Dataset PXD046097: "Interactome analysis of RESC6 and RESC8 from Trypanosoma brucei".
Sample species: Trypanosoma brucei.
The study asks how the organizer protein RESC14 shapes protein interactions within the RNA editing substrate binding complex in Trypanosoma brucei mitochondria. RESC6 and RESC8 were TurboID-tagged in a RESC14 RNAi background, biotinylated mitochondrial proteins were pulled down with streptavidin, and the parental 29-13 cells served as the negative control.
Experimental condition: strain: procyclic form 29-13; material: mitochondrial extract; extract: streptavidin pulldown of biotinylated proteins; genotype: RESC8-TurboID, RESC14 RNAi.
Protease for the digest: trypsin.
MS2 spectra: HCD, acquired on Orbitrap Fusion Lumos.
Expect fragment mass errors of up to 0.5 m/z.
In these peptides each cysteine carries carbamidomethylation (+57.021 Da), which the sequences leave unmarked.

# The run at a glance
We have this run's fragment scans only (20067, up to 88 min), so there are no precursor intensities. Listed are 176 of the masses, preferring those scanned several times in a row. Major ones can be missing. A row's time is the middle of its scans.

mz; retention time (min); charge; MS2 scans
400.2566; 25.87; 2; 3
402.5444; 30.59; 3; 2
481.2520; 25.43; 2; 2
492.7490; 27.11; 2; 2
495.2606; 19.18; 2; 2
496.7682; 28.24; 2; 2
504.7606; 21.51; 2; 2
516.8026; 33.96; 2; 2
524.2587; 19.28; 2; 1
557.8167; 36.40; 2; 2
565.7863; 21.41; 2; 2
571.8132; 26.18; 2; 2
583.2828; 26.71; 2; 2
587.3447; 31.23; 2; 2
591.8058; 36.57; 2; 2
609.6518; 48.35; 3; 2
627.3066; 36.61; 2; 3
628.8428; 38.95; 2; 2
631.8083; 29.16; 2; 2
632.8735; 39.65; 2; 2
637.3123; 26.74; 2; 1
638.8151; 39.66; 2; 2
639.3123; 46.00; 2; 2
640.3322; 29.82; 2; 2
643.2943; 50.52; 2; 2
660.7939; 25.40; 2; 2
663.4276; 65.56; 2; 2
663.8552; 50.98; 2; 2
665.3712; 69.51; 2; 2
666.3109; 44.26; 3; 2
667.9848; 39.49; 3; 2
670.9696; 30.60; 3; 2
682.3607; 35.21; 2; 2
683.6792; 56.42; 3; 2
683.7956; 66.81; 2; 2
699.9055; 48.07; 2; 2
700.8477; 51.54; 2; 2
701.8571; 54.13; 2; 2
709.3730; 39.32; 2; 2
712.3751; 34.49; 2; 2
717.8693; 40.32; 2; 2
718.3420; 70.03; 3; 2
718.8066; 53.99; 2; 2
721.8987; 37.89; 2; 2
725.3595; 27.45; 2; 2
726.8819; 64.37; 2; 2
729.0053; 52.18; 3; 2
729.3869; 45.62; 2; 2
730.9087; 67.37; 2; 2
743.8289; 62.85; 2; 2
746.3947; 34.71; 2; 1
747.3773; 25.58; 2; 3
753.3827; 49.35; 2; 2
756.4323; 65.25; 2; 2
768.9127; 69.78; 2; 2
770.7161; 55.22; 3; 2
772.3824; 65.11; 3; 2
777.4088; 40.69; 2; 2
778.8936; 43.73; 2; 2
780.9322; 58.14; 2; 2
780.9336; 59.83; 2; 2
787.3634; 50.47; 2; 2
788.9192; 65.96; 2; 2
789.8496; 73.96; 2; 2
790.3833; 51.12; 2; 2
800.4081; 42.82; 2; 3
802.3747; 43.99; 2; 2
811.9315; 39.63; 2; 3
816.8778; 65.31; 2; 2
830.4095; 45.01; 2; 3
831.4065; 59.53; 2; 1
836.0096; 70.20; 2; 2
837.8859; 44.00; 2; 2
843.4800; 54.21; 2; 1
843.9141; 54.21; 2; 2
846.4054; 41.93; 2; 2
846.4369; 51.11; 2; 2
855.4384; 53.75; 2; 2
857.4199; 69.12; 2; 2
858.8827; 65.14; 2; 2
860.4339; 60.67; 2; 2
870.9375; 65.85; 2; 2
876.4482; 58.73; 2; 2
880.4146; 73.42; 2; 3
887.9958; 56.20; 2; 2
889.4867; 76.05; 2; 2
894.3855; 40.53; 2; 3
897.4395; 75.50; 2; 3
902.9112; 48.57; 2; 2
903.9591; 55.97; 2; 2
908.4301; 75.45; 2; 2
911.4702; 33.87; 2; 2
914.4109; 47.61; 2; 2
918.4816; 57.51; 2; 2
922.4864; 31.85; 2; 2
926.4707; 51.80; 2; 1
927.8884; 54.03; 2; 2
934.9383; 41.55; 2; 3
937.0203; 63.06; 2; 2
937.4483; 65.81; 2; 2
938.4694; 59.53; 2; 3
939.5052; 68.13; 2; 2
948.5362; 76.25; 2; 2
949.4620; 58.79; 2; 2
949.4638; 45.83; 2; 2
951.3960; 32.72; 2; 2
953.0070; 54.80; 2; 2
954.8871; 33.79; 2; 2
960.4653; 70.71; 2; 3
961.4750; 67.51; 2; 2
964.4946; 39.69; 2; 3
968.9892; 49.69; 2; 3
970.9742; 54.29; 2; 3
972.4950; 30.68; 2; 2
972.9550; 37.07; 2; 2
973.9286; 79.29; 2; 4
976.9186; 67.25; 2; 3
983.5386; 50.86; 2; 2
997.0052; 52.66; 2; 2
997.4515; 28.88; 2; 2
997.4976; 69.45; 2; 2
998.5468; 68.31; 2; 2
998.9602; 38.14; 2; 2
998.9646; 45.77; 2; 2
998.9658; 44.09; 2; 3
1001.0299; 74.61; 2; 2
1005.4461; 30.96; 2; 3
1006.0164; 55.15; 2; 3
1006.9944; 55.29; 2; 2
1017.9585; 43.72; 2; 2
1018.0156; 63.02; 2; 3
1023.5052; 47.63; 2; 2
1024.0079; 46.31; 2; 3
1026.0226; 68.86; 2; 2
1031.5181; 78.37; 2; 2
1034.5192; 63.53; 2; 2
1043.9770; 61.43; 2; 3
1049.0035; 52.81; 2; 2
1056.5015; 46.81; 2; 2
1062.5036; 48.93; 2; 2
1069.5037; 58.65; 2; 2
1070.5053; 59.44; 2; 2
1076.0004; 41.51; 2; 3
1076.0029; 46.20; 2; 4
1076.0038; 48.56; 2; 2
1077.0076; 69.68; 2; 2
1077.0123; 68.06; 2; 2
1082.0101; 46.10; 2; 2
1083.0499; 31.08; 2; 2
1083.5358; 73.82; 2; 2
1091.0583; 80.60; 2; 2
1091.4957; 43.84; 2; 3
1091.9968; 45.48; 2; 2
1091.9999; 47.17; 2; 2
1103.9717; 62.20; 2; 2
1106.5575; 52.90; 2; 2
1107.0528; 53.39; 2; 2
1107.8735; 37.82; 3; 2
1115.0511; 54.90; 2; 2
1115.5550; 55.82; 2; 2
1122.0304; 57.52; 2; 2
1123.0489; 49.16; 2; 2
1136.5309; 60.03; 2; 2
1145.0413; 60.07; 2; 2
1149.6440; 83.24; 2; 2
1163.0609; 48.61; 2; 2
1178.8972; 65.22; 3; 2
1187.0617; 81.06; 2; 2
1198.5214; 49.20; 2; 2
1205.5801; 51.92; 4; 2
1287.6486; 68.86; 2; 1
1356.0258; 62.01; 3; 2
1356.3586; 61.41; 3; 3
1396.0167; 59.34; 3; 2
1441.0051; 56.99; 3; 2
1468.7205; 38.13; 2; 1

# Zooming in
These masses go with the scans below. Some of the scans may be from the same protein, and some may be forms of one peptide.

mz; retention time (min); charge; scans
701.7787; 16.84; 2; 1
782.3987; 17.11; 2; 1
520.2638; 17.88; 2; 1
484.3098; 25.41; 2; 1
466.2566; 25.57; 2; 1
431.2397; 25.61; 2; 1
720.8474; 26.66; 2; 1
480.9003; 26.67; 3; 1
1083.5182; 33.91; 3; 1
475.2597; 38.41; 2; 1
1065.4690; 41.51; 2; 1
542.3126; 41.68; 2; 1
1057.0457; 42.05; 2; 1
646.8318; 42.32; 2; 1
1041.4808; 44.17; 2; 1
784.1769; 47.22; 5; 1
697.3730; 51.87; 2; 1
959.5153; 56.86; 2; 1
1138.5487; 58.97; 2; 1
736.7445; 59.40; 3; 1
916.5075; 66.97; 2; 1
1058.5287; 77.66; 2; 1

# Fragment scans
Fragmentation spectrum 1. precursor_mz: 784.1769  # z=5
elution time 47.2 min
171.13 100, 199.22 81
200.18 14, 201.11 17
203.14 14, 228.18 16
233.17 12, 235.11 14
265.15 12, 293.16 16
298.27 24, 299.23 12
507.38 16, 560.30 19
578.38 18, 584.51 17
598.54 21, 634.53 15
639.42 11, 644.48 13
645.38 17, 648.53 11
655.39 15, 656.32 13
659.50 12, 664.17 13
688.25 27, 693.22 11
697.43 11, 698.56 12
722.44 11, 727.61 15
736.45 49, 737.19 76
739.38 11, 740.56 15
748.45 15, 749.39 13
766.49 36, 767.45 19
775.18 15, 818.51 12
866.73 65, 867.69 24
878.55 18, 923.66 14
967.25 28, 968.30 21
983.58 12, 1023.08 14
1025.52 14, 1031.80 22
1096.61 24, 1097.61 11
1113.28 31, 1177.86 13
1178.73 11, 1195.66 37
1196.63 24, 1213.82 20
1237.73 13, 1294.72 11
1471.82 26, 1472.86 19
Potential peptides:
1) VVVAGVNMEHDELVAEYESNPYPHSSNAPHHAAFAK [90%]
From: Mitochondrial processing peptidase alpha subunit, putative (Tb11.02.1480, Q386B6)
Marked peaks: a2 171.13 | b2 199.22 | y16++ 866.73 | y14++ 736.45 | y20++ 1113.28 | y18++ 967.25 | y19+++ or y13++ 688.25 | y14 1471.82 | b3 298.27 | y19++ 1031.80 | y14 iso1 1472.86 | y8 878.55 | y2-NH3 201.11 | y18+++ 645.38 | y5 507.38 | y12 1237.73 | y21++ 1177.86 | y6 644.48 | b7 639.42 | b13++ 697.43

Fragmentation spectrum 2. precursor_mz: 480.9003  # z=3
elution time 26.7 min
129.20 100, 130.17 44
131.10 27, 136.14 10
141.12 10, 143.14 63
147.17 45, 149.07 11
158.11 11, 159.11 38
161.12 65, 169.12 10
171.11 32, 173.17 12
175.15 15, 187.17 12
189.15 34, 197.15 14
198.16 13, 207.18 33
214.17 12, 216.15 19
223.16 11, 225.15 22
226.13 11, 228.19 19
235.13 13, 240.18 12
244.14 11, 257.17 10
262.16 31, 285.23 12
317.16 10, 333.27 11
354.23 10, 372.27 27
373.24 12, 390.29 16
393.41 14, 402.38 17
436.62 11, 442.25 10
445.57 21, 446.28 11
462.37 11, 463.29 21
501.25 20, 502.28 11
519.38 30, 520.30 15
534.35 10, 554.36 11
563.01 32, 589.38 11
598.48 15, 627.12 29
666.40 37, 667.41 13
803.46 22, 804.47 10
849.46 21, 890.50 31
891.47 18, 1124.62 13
Potential peptides:
1) STGASFSHFEKDK [99%]
From: Mitochondrial processing peptidase alpha subunit, putative (Tb11.02.1480, Q386B6)
Marked peaks: y1-H2O 129.20 | a2 161.12 | y1 147.17 | b4++ 159.11 | y5 666.40 | b2 189.15 | b2-H2O 171.11 | y9++ 563.01 | y7 890.50 | y2 262.16 | y4 or y8++ 519.38 | y11++ 627.12 | y3-H2O 372.27 | y6 803.46 | b3-H2O 228.19 | y7 iso1 891.47 | y6++ 402.38 | y3 390.29 | y10++ 598.48 | y5 iso1 667.41 | y9 1124.62 | y2-H2O 244.14 | b4 317.16 | y6 iso1 804.47

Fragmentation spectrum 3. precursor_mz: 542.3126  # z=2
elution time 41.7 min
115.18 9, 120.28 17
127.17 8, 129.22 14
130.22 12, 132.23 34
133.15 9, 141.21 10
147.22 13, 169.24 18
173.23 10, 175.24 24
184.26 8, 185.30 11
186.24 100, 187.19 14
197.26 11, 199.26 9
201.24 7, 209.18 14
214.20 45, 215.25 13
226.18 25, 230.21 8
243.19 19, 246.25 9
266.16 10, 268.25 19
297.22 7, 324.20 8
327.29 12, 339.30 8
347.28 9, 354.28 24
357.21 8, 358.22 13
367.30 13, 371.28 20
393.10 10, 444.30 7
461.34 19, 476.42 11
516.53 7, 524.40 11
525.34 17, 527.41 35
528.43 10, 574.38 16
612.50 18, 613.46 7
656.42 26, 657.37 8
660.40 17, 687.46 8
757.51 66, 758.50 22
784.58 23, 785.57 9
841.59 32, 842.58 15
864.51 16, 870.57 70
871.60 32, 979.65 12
Potential peptides:
1) NVLTEGVPVR [95%]
From: Uncharacterized protein (Tb11.01.8770, Q380Y7)
Marked peaks: a2 186.24 | y8 870.57 | y7 757.51 | b2 214.20 | y5 527.41 | y8 iso1 871.60 | y6 656.42 | y3-NH3 354.28 | y1 175.24 | y7 iso1 758.50 | y3 371.28 | b3 327.29 | y5 iso1 528.43 | y6 iso1 657.37

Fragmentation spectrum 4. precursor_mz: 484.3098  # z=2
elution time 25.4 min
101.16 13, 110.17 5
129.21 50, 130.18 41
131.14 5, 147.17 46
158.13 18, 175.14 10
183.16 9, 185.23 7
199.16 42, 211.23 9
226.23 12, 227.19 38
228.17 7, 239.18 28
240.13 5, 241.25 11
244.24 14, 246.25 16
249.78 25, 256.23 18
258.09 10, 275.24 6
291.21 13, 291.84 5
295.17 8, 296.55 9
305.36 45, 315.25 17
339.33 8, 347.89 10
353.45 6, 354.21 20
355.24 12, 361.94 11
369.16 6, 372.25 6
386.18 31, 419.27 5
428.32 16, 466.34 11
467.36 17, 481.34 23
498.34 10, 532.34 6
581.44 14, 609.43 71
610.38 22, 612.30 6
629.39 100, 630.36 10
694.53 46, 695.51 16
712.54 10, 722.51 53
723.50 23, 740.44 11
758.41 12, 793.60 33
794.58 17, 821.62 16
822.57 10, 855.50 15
Potential peptides:
1) VRPQQLVK [85%]
2) something unlisted [15%]
Marked peaks: b5 609.43 | b6 722.51 | y1-H2O 129.21 | y1 147.17 | b5++ 305.36 | b2-NH3 239.18 | b4 481.34 | b6 iso1 723.50 | b5 iso1 610.38 | b2 256.23 | y2 246.25 | b7 821.62 | a5 581.44 | y4++ 244.24 | b6++ 361.94 | y6 712.54 | b7 iso1 822.57

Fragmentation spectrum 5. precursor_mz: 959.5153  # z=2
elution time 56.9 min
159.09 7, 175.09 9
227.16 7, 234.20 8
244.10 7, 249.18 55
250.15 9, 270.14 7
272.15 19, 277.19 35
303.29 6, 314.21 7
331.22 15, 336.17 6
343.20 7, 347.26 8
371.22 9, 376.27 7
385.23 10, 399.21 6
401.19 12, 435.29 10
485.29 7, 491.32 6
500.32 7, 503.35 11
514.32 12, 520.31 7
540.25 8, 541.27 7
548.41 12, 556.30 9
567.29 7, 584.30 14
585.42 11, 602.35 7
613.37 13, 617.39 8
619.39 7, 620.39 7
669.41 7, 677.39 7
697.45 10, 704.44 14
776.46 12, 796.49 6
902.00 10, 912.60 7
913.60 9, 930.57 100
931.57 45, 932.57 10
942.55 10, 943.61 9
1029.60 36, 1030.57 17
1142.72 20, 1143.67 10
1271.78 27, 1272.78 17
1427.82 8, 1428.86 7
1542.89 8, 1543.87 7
Potential peptides:
1) YIVDGVEIVPESNGVLSK [99%]
From: Uncharacterized protein (Tb11.01.8770, Q380Y7)
Marked peaks: y9 930.57 | a2 249.18 | y9 iso1 931.57 | y10 1029.60 | b2 277.19 | y12 1271.78 | y11 1142.72 | y12 iso1 1272.78 | y10 iso1 1030.57 | y7 704.44 | b7 776.46 | b5 548.41 | y5 503.35 | y11 iso1 1143.67 | y9-NH3 913.60 | y2 234.20 | y6 617.39 | y3 347.26 | y14 1427.82 | y15 1542.89 | b3 376.27 | y5-H2O 485.29 | y9-H2O 912.60 | a6 619.39 | y14 iso1 1428.86 | a5 520.31 | b4 491.32

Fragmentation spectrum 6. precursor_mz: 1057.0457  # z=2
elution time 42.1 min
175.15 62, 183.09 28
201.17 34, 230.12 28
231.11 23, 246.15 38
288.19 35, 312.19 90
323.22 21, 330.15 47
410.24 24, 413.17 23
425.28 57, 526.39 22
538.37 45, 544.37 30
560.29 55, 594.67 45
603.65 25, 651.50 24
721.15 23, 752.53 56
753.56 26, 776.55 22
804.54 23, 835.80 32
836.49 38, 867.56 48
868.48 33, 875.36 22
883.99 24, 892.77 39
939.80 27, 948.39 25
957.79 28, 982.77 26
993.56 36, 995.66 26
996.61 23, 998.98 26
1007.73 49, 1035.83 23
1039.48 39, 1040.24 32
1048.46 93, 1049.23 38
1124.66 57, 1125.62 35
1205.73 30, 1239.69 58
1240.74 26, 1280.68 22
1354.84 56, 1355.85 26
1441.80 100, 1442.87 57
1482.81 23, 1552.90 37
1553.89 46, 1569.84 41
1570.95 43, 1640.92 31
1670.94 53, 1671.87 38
Potential peptides:
1) VTELTQSDDEKDTILHIR [99%]
From: Uncharacterized protein (Tb11.01.8770, Q380Y7)
Marked peaks: y12 1441.80 | precursor-H2O++ 1048.46 | b3-H2O 312.19 | y1 175.15 | y10 1239.69 | y12 iso1 1442.87 | y3 425.28 | y9 1124.66 | y11 1354.84 | y6 752.53 | y14 1670.94 | y17++ 1007.73 | y7 867.56 | b3 330.15 | y4 538.37 | y13 iso1 1570.95 | y13 1569.84 | y15++ 892.77 | y14 iso1 1671.87 | y2 288.19 | y9 iso1 1125.62 | b2 201.17 | y7 iso1 868.48 | b5 544.37 | b2-H2O 183.09 | y8 995.66 | y11 iso1 1355.85 | y10 iso1 1240.74 | y6 iso1 753.56 | y5 651.50 | y13-H2O++ 776.55 | b5-H2O 526.39

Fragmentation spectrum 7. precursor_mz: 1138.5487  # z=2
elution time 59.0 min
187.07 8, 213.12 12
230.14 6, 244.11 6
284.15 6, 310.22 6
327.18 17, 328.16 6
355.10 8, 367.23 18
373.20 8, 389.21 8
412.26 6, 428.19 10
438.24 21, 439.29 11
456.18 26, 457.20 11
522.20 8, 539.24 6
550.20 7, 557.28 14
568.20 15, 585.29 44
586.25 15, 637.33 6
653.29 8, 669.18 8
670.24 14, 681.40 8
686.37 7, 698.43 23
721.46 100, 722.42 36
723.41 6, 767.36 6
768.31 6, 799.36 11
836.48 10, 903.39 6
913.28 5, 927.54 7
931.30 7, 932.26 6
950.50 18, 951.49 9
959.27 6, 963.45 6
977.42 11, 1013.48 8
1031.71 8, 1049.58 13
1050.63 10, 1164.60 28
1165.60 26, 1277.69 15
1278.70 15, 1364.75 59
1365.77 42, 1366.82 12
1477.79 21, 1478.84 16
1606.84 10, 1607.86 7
Potential peptides:
1) ITPDNEEISIDVNDPWAGYK [99%]
From: Uncharacterized protein (Tb11.01.8770, Q380Y7)
Marked peaks: y6 721.46 | y12 1364.75 | y12 iso1 1365.77 | y6 iso1 722.42 | y10 1164.60 | y10 iso1 1165.60 | y4 438.24 | y13 1477.79 | y3 367.23 | y8 950.50 | y13 iso1 1478.84 | y11 1277.69 | b6 670.24 | y9 1049.58 | b7 799.36 | y9 iso1 1050.63 | y14 1606.84 | y7 836.48 | y8 iso1 951.49 | y18++ 1031.71 | b6-NH3 653.29 | a2 187.07 | y14 iso1 1607.86 | y2 310.22 | a3 284.15

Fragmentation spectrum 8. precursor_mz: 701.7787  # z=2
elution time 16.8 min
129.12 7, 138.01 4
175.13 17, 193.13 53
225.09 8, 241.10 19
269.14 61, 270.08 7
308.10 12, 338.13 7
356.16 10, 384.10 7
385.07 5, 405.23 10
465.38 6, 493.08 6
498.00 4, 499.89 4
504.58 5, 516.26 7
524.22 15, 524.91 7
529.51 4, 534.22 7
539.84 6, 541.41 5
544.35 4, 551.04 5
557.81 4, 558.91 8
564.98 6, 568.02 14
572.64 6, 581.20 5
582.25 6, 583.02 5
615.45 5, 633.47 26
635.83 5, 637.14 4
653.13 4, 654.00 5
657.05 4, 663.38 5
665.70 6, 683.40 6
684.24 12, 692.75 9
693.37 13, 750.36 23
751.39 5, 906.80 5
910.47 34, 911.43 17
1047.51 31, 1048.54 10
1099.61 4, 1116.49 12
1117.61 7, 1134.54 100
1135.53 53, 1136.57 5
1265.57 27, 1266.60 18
Potential peptides:
1) HMSHCSEETER [99%]
From: Uncharacterized protein (Tb03.27C5.274, Q57ZM4)
Marked peaks: y9 1134.54 | b2 269.14 | y9 iso1 1135.53 | y7 910.47 | y8 1047.51 | y10 1265.57 | y10++ 633.47 | y6 750.36 | a2 241.10 | y10 iso1 1266.60 | y1 175.13 | y7 iso1 911.43 | y8++ 524.22 | y9++ 568.02 | y9-H2O 1116.49 | y3 405.23 | b3 356.16 | y8 iso1 1048.54 | precursor-H2O++ 692.75 | y9-H2O++ 558.91 | b3-H2O 338.13 | y4-H2O 516.26 | y4 534.22 | y9-H2O iso1 1117.61 | b4 493.08 | y5 663.38 | y6 iso1 751.39 | b5 653.13

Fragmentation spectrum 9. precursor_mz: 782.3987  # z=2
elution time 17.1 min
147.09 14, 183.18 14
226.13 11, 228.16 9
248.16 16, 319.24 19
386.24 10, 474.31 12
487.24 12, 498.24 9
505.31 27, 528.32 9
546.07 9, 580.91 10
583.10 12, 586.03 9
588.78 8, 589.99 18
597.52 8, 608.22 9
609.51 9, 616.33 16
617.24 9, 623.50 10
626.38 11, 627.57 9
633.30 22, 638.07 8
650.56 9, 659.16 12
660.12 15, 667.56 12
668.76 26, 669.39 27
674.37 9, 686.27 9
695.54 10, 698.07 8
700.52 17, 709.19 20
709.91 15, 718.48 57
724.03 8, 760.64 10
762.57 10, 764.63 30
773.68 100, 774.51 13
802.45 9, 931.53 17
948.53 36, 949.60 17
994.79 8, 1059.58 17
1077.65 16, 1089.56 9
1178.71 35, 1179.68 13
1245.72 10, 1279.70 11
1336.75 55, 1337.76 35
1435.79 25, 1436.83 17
Potential peptides:
1) KVGTTEGEEKGEATK [99%]
From: Uncharacterized protein (Tb07.22O10.380, Q57XN5)
Marked peaks: precursor-H2O++ 773.68 | y14++ 718.48 | y13 1336.75 | y9 948.53 | y11 1178.71 | y13 iso1 1337.76 | y5 505.31 | y14 1435.79 | y6 633.30 | y3 319.24 | y11++ 589.99 | y14 iso1 1436.83 | b10 1059.58 | y9 iso1 949.60 | b9 931.53 | y10 1077.65 | y2 248.16 | b6 616.33 | y1 147.09 | y11 iso1 1179.68 | b5 or y5-H2O 487.24 | y12 1279.70 | b12++ 623.50 | b4 386.24 | y7 762.57 | b12 1245.72 | b2 228.16 | b8 802.45

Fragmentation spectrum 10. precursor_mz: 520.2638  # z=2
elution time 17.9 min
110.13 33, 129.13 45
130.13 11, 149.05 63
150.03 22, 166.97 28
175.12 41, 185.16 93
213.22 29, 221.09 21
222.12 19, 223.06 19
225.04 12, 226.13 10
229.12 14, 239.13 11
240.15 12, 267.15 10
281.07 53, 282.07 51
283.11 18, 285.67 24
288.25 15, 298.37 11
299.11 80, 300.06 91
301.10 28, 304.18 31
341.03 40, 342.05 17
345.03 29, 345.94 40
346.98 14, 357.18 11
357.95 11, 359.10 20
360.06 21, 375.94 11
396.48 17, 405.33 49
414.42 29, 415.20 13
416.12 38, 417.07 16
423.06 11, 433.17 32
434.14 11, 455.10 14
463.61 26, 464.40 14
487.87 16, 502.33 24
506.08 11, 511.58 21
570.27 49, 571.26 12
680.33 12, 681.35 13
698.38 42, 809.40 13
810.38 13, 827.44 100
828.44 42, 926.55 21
Potential peptides:
1) LVEQHEER [99%]
From: Uncharacterized protein (Tb07.27E10.650, Q57ZF6)
Marked peaks: y6 827.44 | a2 185.16 | y4 570.27 | y5 698.38 | y6 iso1 828.44 | y1 175.12 | imm. H 110.13 | y3 433.17 | y2 304.18 | b2 213.22 | y6++ 414.42 | y4++ 285.67 | y7 926.55 | y6-H2O 809.40 | y5-NH3 681.35 | y4 iso1 571.26 | y5-H2O 680.33 | y3 iso1 434.14

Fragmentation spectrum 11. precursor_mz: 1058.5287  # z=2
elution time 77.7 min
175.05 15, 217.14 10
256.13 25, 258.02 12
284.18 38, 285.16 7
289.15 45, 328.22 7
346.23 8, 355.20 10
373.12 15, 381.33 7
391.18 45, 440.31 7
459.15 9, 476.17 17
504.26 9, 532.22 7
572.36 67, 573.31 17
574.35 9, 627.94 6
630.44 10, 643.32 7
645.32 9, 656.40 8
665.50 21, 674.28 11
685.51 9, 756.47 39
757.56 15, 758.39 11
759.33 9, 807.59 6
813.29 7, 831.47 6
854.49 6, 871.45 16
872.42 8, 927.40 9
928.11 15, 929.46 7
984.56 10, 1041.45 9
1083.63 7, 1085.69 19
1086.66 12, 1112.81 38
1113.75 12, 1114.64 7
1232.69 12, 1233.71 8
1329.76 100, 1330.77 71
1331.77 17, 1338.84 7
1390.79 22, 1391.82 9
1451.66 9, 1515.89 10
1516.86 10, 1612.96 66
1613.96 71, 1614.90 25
Potential peptides:
1) SSTDIPWPFTLDAIPADGGR [99%]
From: Uncharacterized protein (Tb07.27E10.650, Q57ZF6)
Marked peaks: y13 1329.76 | y13 iso1 1330.77 | y6 572.36 | y15 1612.96 | y3 289.15 | b4 391.18 | y8 756.47 | y13++ 665.50 | y11 1085.69 | y9 871.45 | y8 iso1 757.56 | b4-H2O 373.12 | b2 or y1 175.05 | y11 iso1 1086.66 | b3-H2O 258.02 | y12 1232.69 | a14 1516.86 | y10 984.56 | y14 1515.89 | b5 504.26 | y7 685.51 | y12 iso1 1233.71 | y9 iso1 872.42 | y13-H2O++ 656.40

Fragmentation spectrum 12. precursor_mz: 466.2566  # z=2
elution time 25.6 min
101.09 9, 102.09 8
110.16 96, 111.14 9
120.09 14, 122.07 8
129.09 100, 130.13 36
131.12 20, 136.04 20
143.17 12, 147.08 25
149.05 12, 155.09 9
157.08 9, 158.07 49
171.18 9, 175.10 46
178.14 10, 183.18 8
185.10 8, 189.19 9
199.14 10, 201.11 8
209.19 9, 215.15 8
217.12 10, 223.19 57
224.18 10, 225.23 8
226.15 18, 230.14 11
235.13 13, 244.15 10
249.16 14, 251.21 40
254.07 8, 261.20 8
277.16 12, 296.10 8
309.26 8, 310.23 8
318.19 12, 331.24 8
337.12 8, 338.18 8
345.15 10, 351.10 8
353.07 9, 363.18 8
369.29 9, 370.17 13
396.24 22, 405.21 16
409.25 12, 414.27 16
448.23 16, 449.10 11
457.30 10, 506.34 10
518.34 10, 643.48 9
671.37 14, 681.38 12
Potential peptides:
1) HLYLSGNK [99%]
From: Uncharacterized protein (Tb11.01.8770, Q380Y7)
Marked peaks: y1-H2O 129.09 | a2 223.19 | b2 251.21 | y1 147.08 | b3-H2O 396.24 | imm. Y 136.04 | y4 405.21 | b3 414.27 | b6 671.37 | y3 318.19 | y6 681.38 | precursor-H2O++ 457.30 | y2-NH3 244.15 | y5 518.34 | y2 261.20

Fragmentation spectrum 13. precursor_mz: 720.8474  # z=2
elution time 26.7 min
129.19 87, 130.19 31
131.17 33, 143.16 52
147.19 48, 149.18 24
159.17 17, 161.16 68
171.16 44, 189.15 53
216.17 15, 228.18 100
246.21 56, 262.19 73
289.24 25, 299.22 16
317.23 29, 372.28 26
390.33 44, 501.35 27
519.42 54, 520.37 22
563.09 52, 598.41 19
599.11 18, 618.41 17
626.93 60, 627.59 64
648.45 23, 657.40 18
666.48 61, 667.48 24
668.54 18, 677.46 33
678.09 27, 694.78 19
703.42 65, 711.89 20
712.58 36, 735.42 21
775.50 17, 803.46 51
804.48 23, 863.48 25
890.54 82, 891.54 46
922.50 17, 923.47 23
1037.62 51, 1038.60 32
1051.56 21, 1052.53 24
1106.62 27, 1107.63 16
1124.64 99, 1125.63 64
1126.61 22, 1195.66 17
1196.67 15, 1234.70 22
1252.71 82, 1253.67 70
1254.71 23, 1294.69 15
Same neutral mass as scan 2, in a different charge state and at about the same time. Shared peaks include that scan's y3, y5, y6, y7, y9, y9++, y10++ and y11++.
Potential peptides:
1) STGASFSHFEKDK [99%]
From: Mitochondrial processing peptidase alpha subunit, putative (Tb11.02.1480, Q386B6)
Marked peaks: b3-H2O 228.18 | y9 1124.64 | y1-H2O 129.19 | y7 890.54 | y11 1252.71 | y2 262.19 | y11 iso1 1253.67 | a2 161.16 | y9 iso1 1125.63 | y5 666.48 | y11++ 626.93 | b3 246.21 | y4 519.42 | b2 189.15 | y9++ 563.09 | y6 803.46 | y8 1037.62 | y1 147.19 | y7 iso1 891.54 | b2-H2O 171.16 | y3 390.33 | y12++ 677.46 | y8 iso1 1038.60 | b4 317.23 | y4-H2O 501.35 | y9-H2O 1106.62 | y3-H2O 372.28 | a4 289.24 | y5 iso1 667.48 | y6 iso1 804.48 | y5-H2O 648.45 | y4 iso1 520.37 | y11-H2O 1234.70 | b10 1051.56 | precursor-H2O++ 711.89 | y10++ 598.41 | y10 1195.66 | b8 775.50 | b9 922.50 | b4-H2O 299.22 | b12 1294.69 | y10 iso1 1196.67

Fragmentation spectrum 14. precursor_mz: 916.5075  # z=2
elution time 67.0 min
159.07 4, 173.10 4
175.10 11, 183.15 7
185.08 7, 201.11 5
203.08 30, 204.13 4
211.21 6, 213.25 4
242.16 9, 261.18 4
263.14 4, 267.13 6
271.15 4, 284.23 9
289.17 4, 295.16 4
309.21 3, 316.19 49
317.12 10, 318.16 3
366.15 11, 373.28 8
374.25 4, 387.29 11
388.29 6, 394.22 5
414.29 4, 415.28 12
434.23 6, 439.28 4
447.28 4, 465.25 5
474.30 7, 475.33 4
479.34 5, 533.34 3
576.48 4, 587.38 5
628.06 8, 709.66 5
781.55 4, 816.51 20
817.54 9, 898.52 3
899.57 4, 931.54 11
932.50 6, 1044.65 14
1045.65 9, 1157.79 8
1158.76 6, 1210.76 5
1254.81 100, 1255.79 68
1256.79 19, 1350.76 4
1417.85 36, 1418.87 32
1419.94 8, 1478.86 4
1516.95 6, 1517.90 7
Potential peptides:
1) MALVYPIIDTQLTPTR [99%]
From: Uncharacterized protein (Tb06.4F7.170, Q586B1)
Marked peaks: y11 1254.81 | y11 iso1 1255.79 | b3 316.19 | y12 1417.85 | y12 iso1 1418.87 | b2 203.08 | y7 816.51 | y9 1044.65 | b4 415.28 | a4 387.29 | y8 931.54 | a2 or y1 175.10 | y9 iso1 1045.65 | y7 iso1 817.54 | y3 373.28 | y10 1157.79 | y11++ 628.06 | b2-H2O 185.08 | y13 iso1 1517.90 | y4 474.30 | y13 1516.95 | y8 iso1 932.50 | y10 iso1 1158.76 | y12++ 709.66 | y5 587.38

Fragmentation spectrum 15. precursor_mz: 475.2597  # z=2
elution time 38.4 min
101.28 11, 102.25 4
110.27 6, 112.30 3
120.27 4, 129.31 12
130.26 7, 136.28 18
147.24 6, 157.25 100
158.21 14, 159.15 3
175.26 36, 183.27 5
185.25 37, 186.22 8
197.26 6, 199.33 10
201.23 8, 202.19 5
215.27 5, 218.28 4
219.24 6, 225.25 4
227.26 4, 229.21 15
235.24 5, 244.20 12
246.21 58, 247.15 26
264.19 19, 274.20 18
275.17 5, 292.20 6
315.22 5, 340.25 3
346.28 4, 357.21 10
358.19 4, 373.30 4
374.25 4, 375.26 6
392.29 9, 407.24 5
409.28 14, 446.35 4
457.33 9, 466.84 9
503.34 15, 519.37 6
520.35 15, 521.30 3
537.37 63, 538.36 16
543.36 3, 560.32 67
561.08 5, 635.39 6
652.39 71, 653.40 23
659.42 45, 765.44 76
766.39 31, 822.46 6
Potential peptides:
1) ALLDQYAR [99%]
From: Mitochondrial processing peptidase alpha subunit, putative (Tb11.02.1480, Q386B6)
Marked peaks: a2 157.25 | y6 765.44 | y5 652.39 | y4 537.37 | y2 246.21 | b2 185.25 | y1 175.26 | y6 iso1 766.39 | y5 iso1 653.40 | imm. Y 136.28 | y4 iso1 538.36 | y2-NH3 229.21 | y4-NH3 520.35 | y3 409.28 | y3-NH3 392.29 | y4-H2O 519.37 | y5-NH3 635.39 | y4-NH3 iso1 521.30

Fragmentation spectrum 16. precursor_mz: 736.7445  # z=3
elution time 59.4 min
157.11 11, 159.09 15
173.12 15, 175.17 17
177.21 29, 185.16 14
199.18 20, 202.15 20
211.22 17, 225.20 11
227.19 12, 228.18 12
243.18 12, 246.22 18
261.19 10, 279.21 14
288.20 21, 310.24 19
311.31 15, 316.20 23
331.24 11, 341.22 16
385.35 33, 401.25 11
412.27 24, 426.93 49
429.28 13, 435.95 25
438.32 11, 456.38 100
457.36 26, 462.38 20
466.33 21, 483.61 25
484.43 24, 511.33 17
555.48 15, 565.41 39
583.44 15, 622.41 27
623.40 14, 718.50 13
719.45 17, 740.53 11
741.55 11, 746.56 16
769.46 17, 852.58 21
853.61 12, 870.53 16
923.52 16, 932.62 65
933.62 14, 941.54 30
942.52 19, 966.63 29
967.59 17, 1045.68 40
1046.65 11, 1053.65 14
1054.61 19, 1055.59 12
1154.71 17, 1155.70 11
Potential peptides:
1) HSAGLVGFTAITSPENAVPLVK [99%]
From: Mitochondrial processing peptidase alpha subunit, putative (Tb11.02.1480, Q386B6)
Marked peaks: y4 456.38 | b9-H2O++ 426.93 | b6 565.41 | b8++ 385.35 | b10 941.54 | y9 966.63 | b4++ 177.21 | b7 622.41 | y4 iso1 457.36 | b9++ 435.95 | b5 466.33 | y8-NH3 or b9-H2O 852.58 | b11 1054.61 | b10 iso1 942.52 | y2 246.22 | y9 iso1 967.59 | y11 1154.71 | b8 769.46 | b10-H2O 923.52 | b9 870.53 | y5 555.48 | b7 iso1 623.40 | y10 1053.65 | b11 iso1 1055.59 | b2 225.20 | y7 740.53 | y4-H2O or a5 438.32

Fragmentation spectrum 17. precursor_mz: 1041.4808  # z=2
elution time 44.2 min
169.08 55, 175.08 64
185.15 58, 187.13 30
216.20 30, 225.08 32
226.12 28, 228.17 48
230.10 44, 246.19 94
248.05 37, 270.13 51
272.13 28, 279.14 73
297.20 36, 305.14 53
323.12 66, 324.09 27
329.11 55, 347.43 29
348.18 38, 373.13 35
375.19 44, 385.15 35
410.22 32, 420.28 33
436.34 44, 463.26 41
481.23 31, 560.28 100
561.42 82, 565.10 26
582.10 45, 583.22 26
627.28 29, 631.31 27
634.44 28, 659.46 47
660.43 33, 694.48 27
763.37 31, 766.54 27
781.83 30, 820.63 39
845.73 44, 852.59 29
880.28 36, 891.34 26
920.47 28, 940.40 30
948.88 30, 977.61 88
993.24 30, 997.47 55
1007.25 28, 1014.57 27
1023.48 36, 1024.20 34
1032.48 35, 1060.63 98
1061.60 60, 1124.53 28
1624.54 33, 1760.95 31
Potential peptides: no peptide assigned

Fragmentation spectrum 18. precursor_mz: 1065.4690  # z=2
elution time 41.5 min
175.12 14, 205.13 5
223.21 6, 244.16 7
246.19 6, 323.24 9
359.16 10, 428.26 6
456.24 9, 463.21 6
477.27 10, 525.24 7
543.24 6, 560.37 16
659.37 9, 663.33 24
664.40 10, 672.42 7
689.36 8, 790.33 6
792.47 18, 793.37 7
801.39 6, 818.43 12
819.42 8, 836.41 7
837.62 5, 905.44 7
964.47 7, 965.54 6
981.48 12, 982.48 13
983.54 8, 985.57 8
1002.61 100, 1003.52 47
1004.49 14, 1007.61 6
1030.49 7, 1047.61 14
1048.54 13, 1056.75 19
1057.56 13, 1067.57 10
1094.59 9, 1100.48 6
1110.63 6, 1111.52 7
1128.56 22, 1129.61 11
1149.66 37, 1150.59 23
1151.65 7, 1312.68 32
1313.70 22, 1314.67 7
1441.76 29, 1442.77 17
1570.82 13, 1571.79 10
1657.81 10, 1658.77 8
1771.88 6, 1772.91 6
Potential peptides:
1) KDDNSEEYFPIEGENSTR [99%]
From: Uncharacterized protein (Tb11.01.8770, Q380Y7)
Marked peaks: y9 1002.61 | y9 iso1 1003.52 | y10 1149.66 | y11 1312.68 | y12 1441.76 | y6 663.33 | y10 iso1 1150.59 | b9 1128.56 | y11 iso1 1313.70 | precursor-H2O++ 1056.75 | y7 792.47 | y12 iso1 1442.77 | b5 560.37 | y1 175.12 | y13 1570.82 | b8 981.48 | b7 818.43 | b9 iso1 1129.61 | b3 359.16 | y14 1657.81 | y13 iso1 1571.79 | y4 477.27 | y6 iso1 664.40 | b4-NH3 456.24 | b6 689.36 | b7 iso1 819.42 | y9-NH3 985.57 | y14 iso1 1658.77 | b2 244.16 | y7 iso1 793.37 | b6-NH3 672.42 | y8 905.44 | b8-NH3 964.47 | b9-NH3 1111.52 | b5-NH3 543.24 | a9 1100.48 | a7 790.33 | y15 1771.88 | y15 iso1 1772.91 | b9-H2O 1110.63 | b7-NH3 801.39

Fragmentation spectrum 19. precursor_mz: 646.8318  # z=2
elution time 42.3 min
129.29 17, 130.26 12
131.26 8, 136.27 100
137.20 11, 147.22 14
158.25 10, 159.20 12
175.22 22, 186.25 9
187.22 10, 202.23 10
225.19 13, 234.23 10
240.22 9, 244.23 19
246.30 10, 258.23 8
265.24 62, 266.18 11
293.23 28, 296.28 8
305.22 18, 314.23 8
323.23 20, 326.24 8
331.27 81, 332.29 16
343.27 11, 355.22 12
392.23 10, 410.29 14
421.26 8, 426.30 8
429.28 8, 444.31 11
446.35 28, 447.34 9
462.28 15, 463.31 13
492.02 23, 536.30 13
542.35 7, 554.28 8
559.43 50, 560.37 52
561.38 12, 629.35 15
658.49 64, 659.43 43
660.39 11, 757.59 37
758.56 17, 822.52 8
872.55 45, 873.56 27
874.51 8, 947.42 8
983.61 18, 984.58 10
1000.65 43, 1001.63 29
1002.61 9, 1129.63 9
Potential peptides:
1) YEQDVVLDGVR [99%]
From: Mitochondrial processing peptidase alpha subunit, putative (Tb11.02.1480, Q386B6)
Marked peaks: y3 331.27 | y6 658.49 | a2 265.24 | y5 559.43 | y8 872.55 | y9 1000.65 | y7 757.59 | y9 iso1 1001.63 | b2 293.23 | y4 446.35 | y8 iso1 873.56 | y1 175.22 | y9-NH3 983.61 | y7 iso1 758.56 | b4 536.30 | y9-NH3 iso1 984.58 | y10 1129.63 | y4 iso1 447.34 | y3-NH3 314.23 | b3 421.26 | y4-NH3 429.28 | y5-NH3 542.35

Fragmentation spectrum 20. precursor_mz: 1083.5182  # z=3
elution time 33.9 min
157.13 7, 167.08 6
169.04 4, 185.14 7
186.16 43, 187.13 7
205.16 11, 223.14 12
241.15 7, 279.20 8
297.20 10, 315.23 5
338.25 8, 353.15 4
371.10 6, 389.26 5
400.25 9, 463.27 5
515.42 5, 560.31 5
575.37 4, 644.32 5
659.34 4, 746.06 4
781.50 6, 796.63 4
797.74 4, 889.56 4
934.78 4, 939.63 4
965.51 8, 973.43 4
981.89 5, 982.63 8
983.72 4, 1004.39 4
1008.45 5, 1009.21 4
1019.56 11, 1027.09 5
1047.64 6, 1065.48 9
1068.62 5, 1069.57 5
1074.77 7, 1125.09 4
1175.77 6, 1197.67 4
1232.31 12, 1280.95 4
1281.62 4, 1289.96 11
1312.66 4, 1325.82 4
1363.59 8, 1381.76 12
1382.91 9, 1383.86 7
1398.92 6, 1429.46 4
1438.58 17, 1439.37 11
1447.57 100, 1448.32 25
Potential peptides:
1) GLGKPAFDITNEHSQYSGGELHEHEDRPK [99%]
From: Mitochondrial processing peptidase alpha subunit, putative (Tb11.02.1480, Q386B6)
Marked peaks: y25++ 1447.57 | y25-H2O++ or y25-NH3++ 1438.58 | y21++ 1232.31 | y22++ 1289.96 | y3 400.25 | y25+++ 965.51 | b4-H2O 338.25 | y23++ or b13-NH3 1363.59 | b10-H2O 982.63 | y8 1047.64 | y20++ 1175.77 | y24++ 1398.92 | y6 781.50 | y5 644.32 | y4 515.42 | y19++ 1125.09 | y13++ 746.06 | b10-H2O iso1 983.72

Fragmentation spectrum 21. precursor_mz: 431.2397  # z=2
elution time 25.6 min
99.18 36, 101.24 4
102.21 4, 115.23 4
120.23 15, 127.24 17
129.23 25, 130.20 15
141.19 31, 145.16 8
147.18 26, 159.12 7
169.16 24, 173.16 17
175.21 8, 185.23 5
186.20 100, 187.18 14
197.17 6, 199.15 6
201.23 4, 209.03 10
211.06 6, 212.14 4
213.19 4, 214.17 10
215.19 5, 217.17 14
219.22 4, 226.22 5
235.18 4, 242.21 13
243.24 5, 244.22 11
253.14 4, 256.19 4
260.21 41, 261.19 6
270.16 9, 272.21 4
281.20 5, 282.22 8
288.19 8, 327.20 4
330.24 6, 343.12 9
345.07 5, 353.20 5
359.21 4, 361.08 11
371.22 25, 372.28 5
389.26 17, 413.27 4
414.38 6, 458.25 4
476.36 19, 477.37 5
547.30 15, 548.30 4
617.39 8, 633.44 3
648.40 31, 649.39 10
Potential peptides:
1) NVTASELK [98%]
From: Mitochondrial processing peptidase alpha subunit, putative (Tb11.02.1480, Q386B6)
Marked peaks: a2 186.20 | y2 260.21 | y6 648.40 | y1 147.18 | y1-H2O 129.23 | y3-H2O 371.22 | y4 476.36 | y3 389.26 | y5 547.30 | y2-H2O 242.21 | b2 214.17 | y6 iso1 649.39 | b2-NH3 197.17 | y4 iso1 477.37 | y5 iso1 548.30 | y4-H2O 458.25

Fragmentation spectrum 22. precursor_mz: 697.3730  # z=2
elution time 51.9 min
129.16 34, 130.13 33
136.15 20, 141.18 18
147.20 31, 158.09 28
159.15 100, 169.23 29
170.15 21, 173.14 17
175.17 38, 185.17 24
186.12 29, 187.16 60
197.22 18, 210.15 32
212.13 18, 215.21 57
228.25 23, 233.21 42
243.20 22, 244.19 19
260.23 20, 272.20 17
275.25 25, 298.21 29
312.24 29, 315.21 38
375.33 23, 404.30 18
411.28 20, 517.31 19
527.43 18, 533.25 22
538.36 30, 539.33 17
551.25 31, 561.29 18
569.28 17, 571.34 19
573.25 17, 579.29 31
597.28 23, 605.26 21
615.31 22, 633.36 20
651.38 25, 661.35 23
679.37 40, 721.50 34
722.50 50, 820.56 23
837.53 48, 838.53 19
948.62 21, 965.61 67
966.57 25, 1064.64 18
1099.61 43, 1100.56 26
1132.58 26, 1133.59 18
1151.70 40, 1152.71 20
Potential peptides:
1) ELSVQDAIYTVR [99%]
From: Uncharacterized protein (Tb04.26G5.310, Q585J7)
Marked peaks: y8 965.61 | a2 215.21 | y6 722.50 | y7 837.53 | y10 1151.70 | y1 175.17 | y4 538.36 | b3-H2O 312.24 | y5 651.38 | y8 iso1 966.57 | y3 375.33 | b2 243.20 | b4-H2O 411.28 | y10 iso1 1152.71 | imm. Y 136.15 | y9 1064.64

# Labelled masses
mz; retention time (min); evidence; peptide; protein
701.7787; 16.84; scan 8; HMSHCSEETER; Tb03.27C5.274
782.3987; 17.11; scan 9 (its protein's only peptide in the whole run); KVGTTEGEEKGEATK; Tb07.22O10.380 (rests on one peptide)
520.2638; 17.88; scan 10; LVEQHEER; Tb07.27E10.650
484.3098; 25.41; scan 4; VRPQQLVK; -
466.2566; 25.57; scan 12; HLYLSGNK; Uncharacterized protein (Q380Y7)
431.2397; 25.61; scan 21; NVTASELK; Mitochondrial processing peptidase alpha subunit, putative (Q386B6)
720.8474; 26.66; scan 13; STGASFSHFEKDK; Mitochondrial processing peptidase alpha subunit, putative (Q386B6)
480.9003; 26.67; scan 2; STGASFSHFEKDK; Mitochondrial processing peptidase alpha subunit, putative (Q386B6)
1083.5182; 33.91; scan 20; GLGKPAFDITNEHSQYSGGELHEHEDRPK; Mitochondrial processing peptidase alpha subunit, putative (Q386B6)
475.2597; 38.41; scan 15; ALLDQYAR; Mitochondrial processing peptidase alpha subunit, putative (Q386B6)
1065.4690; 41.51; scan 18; KDDNSEEYFPIEGENSTR; Uncharacterized protein (Q380Y7)
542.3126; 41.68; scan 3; NVLTEGVPVR; Uncharacterized protein (Q380Y7)
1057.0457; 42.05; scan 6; VTELTQSDDEKDTILHIR; Uncharacterized protein (Q380Y7)
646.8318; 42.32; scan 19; YEQDVVLDGVR; Mitochondrial processing peptidase alpha subunit, putative (Q386B6)
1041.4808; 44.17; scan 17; unlabelled; -
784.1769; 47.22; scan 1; VVVAGVNMEHDELVAEYESNPYPHSSNAPHHAAFAK; Mitochondrial processing peptidase alpha subunit, putative (Q386B6)
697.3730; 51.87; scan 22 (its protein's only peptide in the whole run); ELSVQDAIYTVR; Tb04.26G5.310 (rests on one peptide)
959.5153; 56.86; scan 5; YIVDGVEIVPESNGVLSK; Uncharacterized protein (Q380Y7)
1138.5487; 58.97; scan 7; ITPDNEEISIDVNDPWAGYK; Uncharacterized protein (Q380Y7)
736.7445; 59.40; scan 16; HSAGLVGFTAITSPENAVPLVK; Mitochondrial processing peptidase alpha subunit, putative (Q386B6)
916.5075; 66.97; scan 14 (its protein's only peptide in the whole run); MALVYPIIDTQLTPTR; Tb06.4F7.170 (rests on one peptide)
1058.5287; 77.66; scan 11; SSTDIPWPFTLDAIPADGGR; Tb07.27E10.650

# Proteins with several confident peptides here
- Scans 1, 2, 13, 15, 16, 19, 20 and 21: 7 peptides of Mitochondrial processing peptidase alpha subunit, putative (Tb11.02.1480, Q386B6). These scans cover residues 125-137, 243-250, 257-321, 372-382, 389-410 and 481-488 of its 518 residues.
- Scans 3, 5, 6, 7, 12 and 18: 6 peptides of Uncharacterized protein (Tb11.01.8770, Q380Y7). These scans cover residues 86-93, 252-261, 340-357, 368-385, 483-502 and 579-596 of its 1004 residues.
- Scans 10 and 11: 2 peptides of Uncharacterized protein (Tb07.27E10.650, Q57ZF6). These scans cover residues 111-118 and 631-650 of its 771 residues.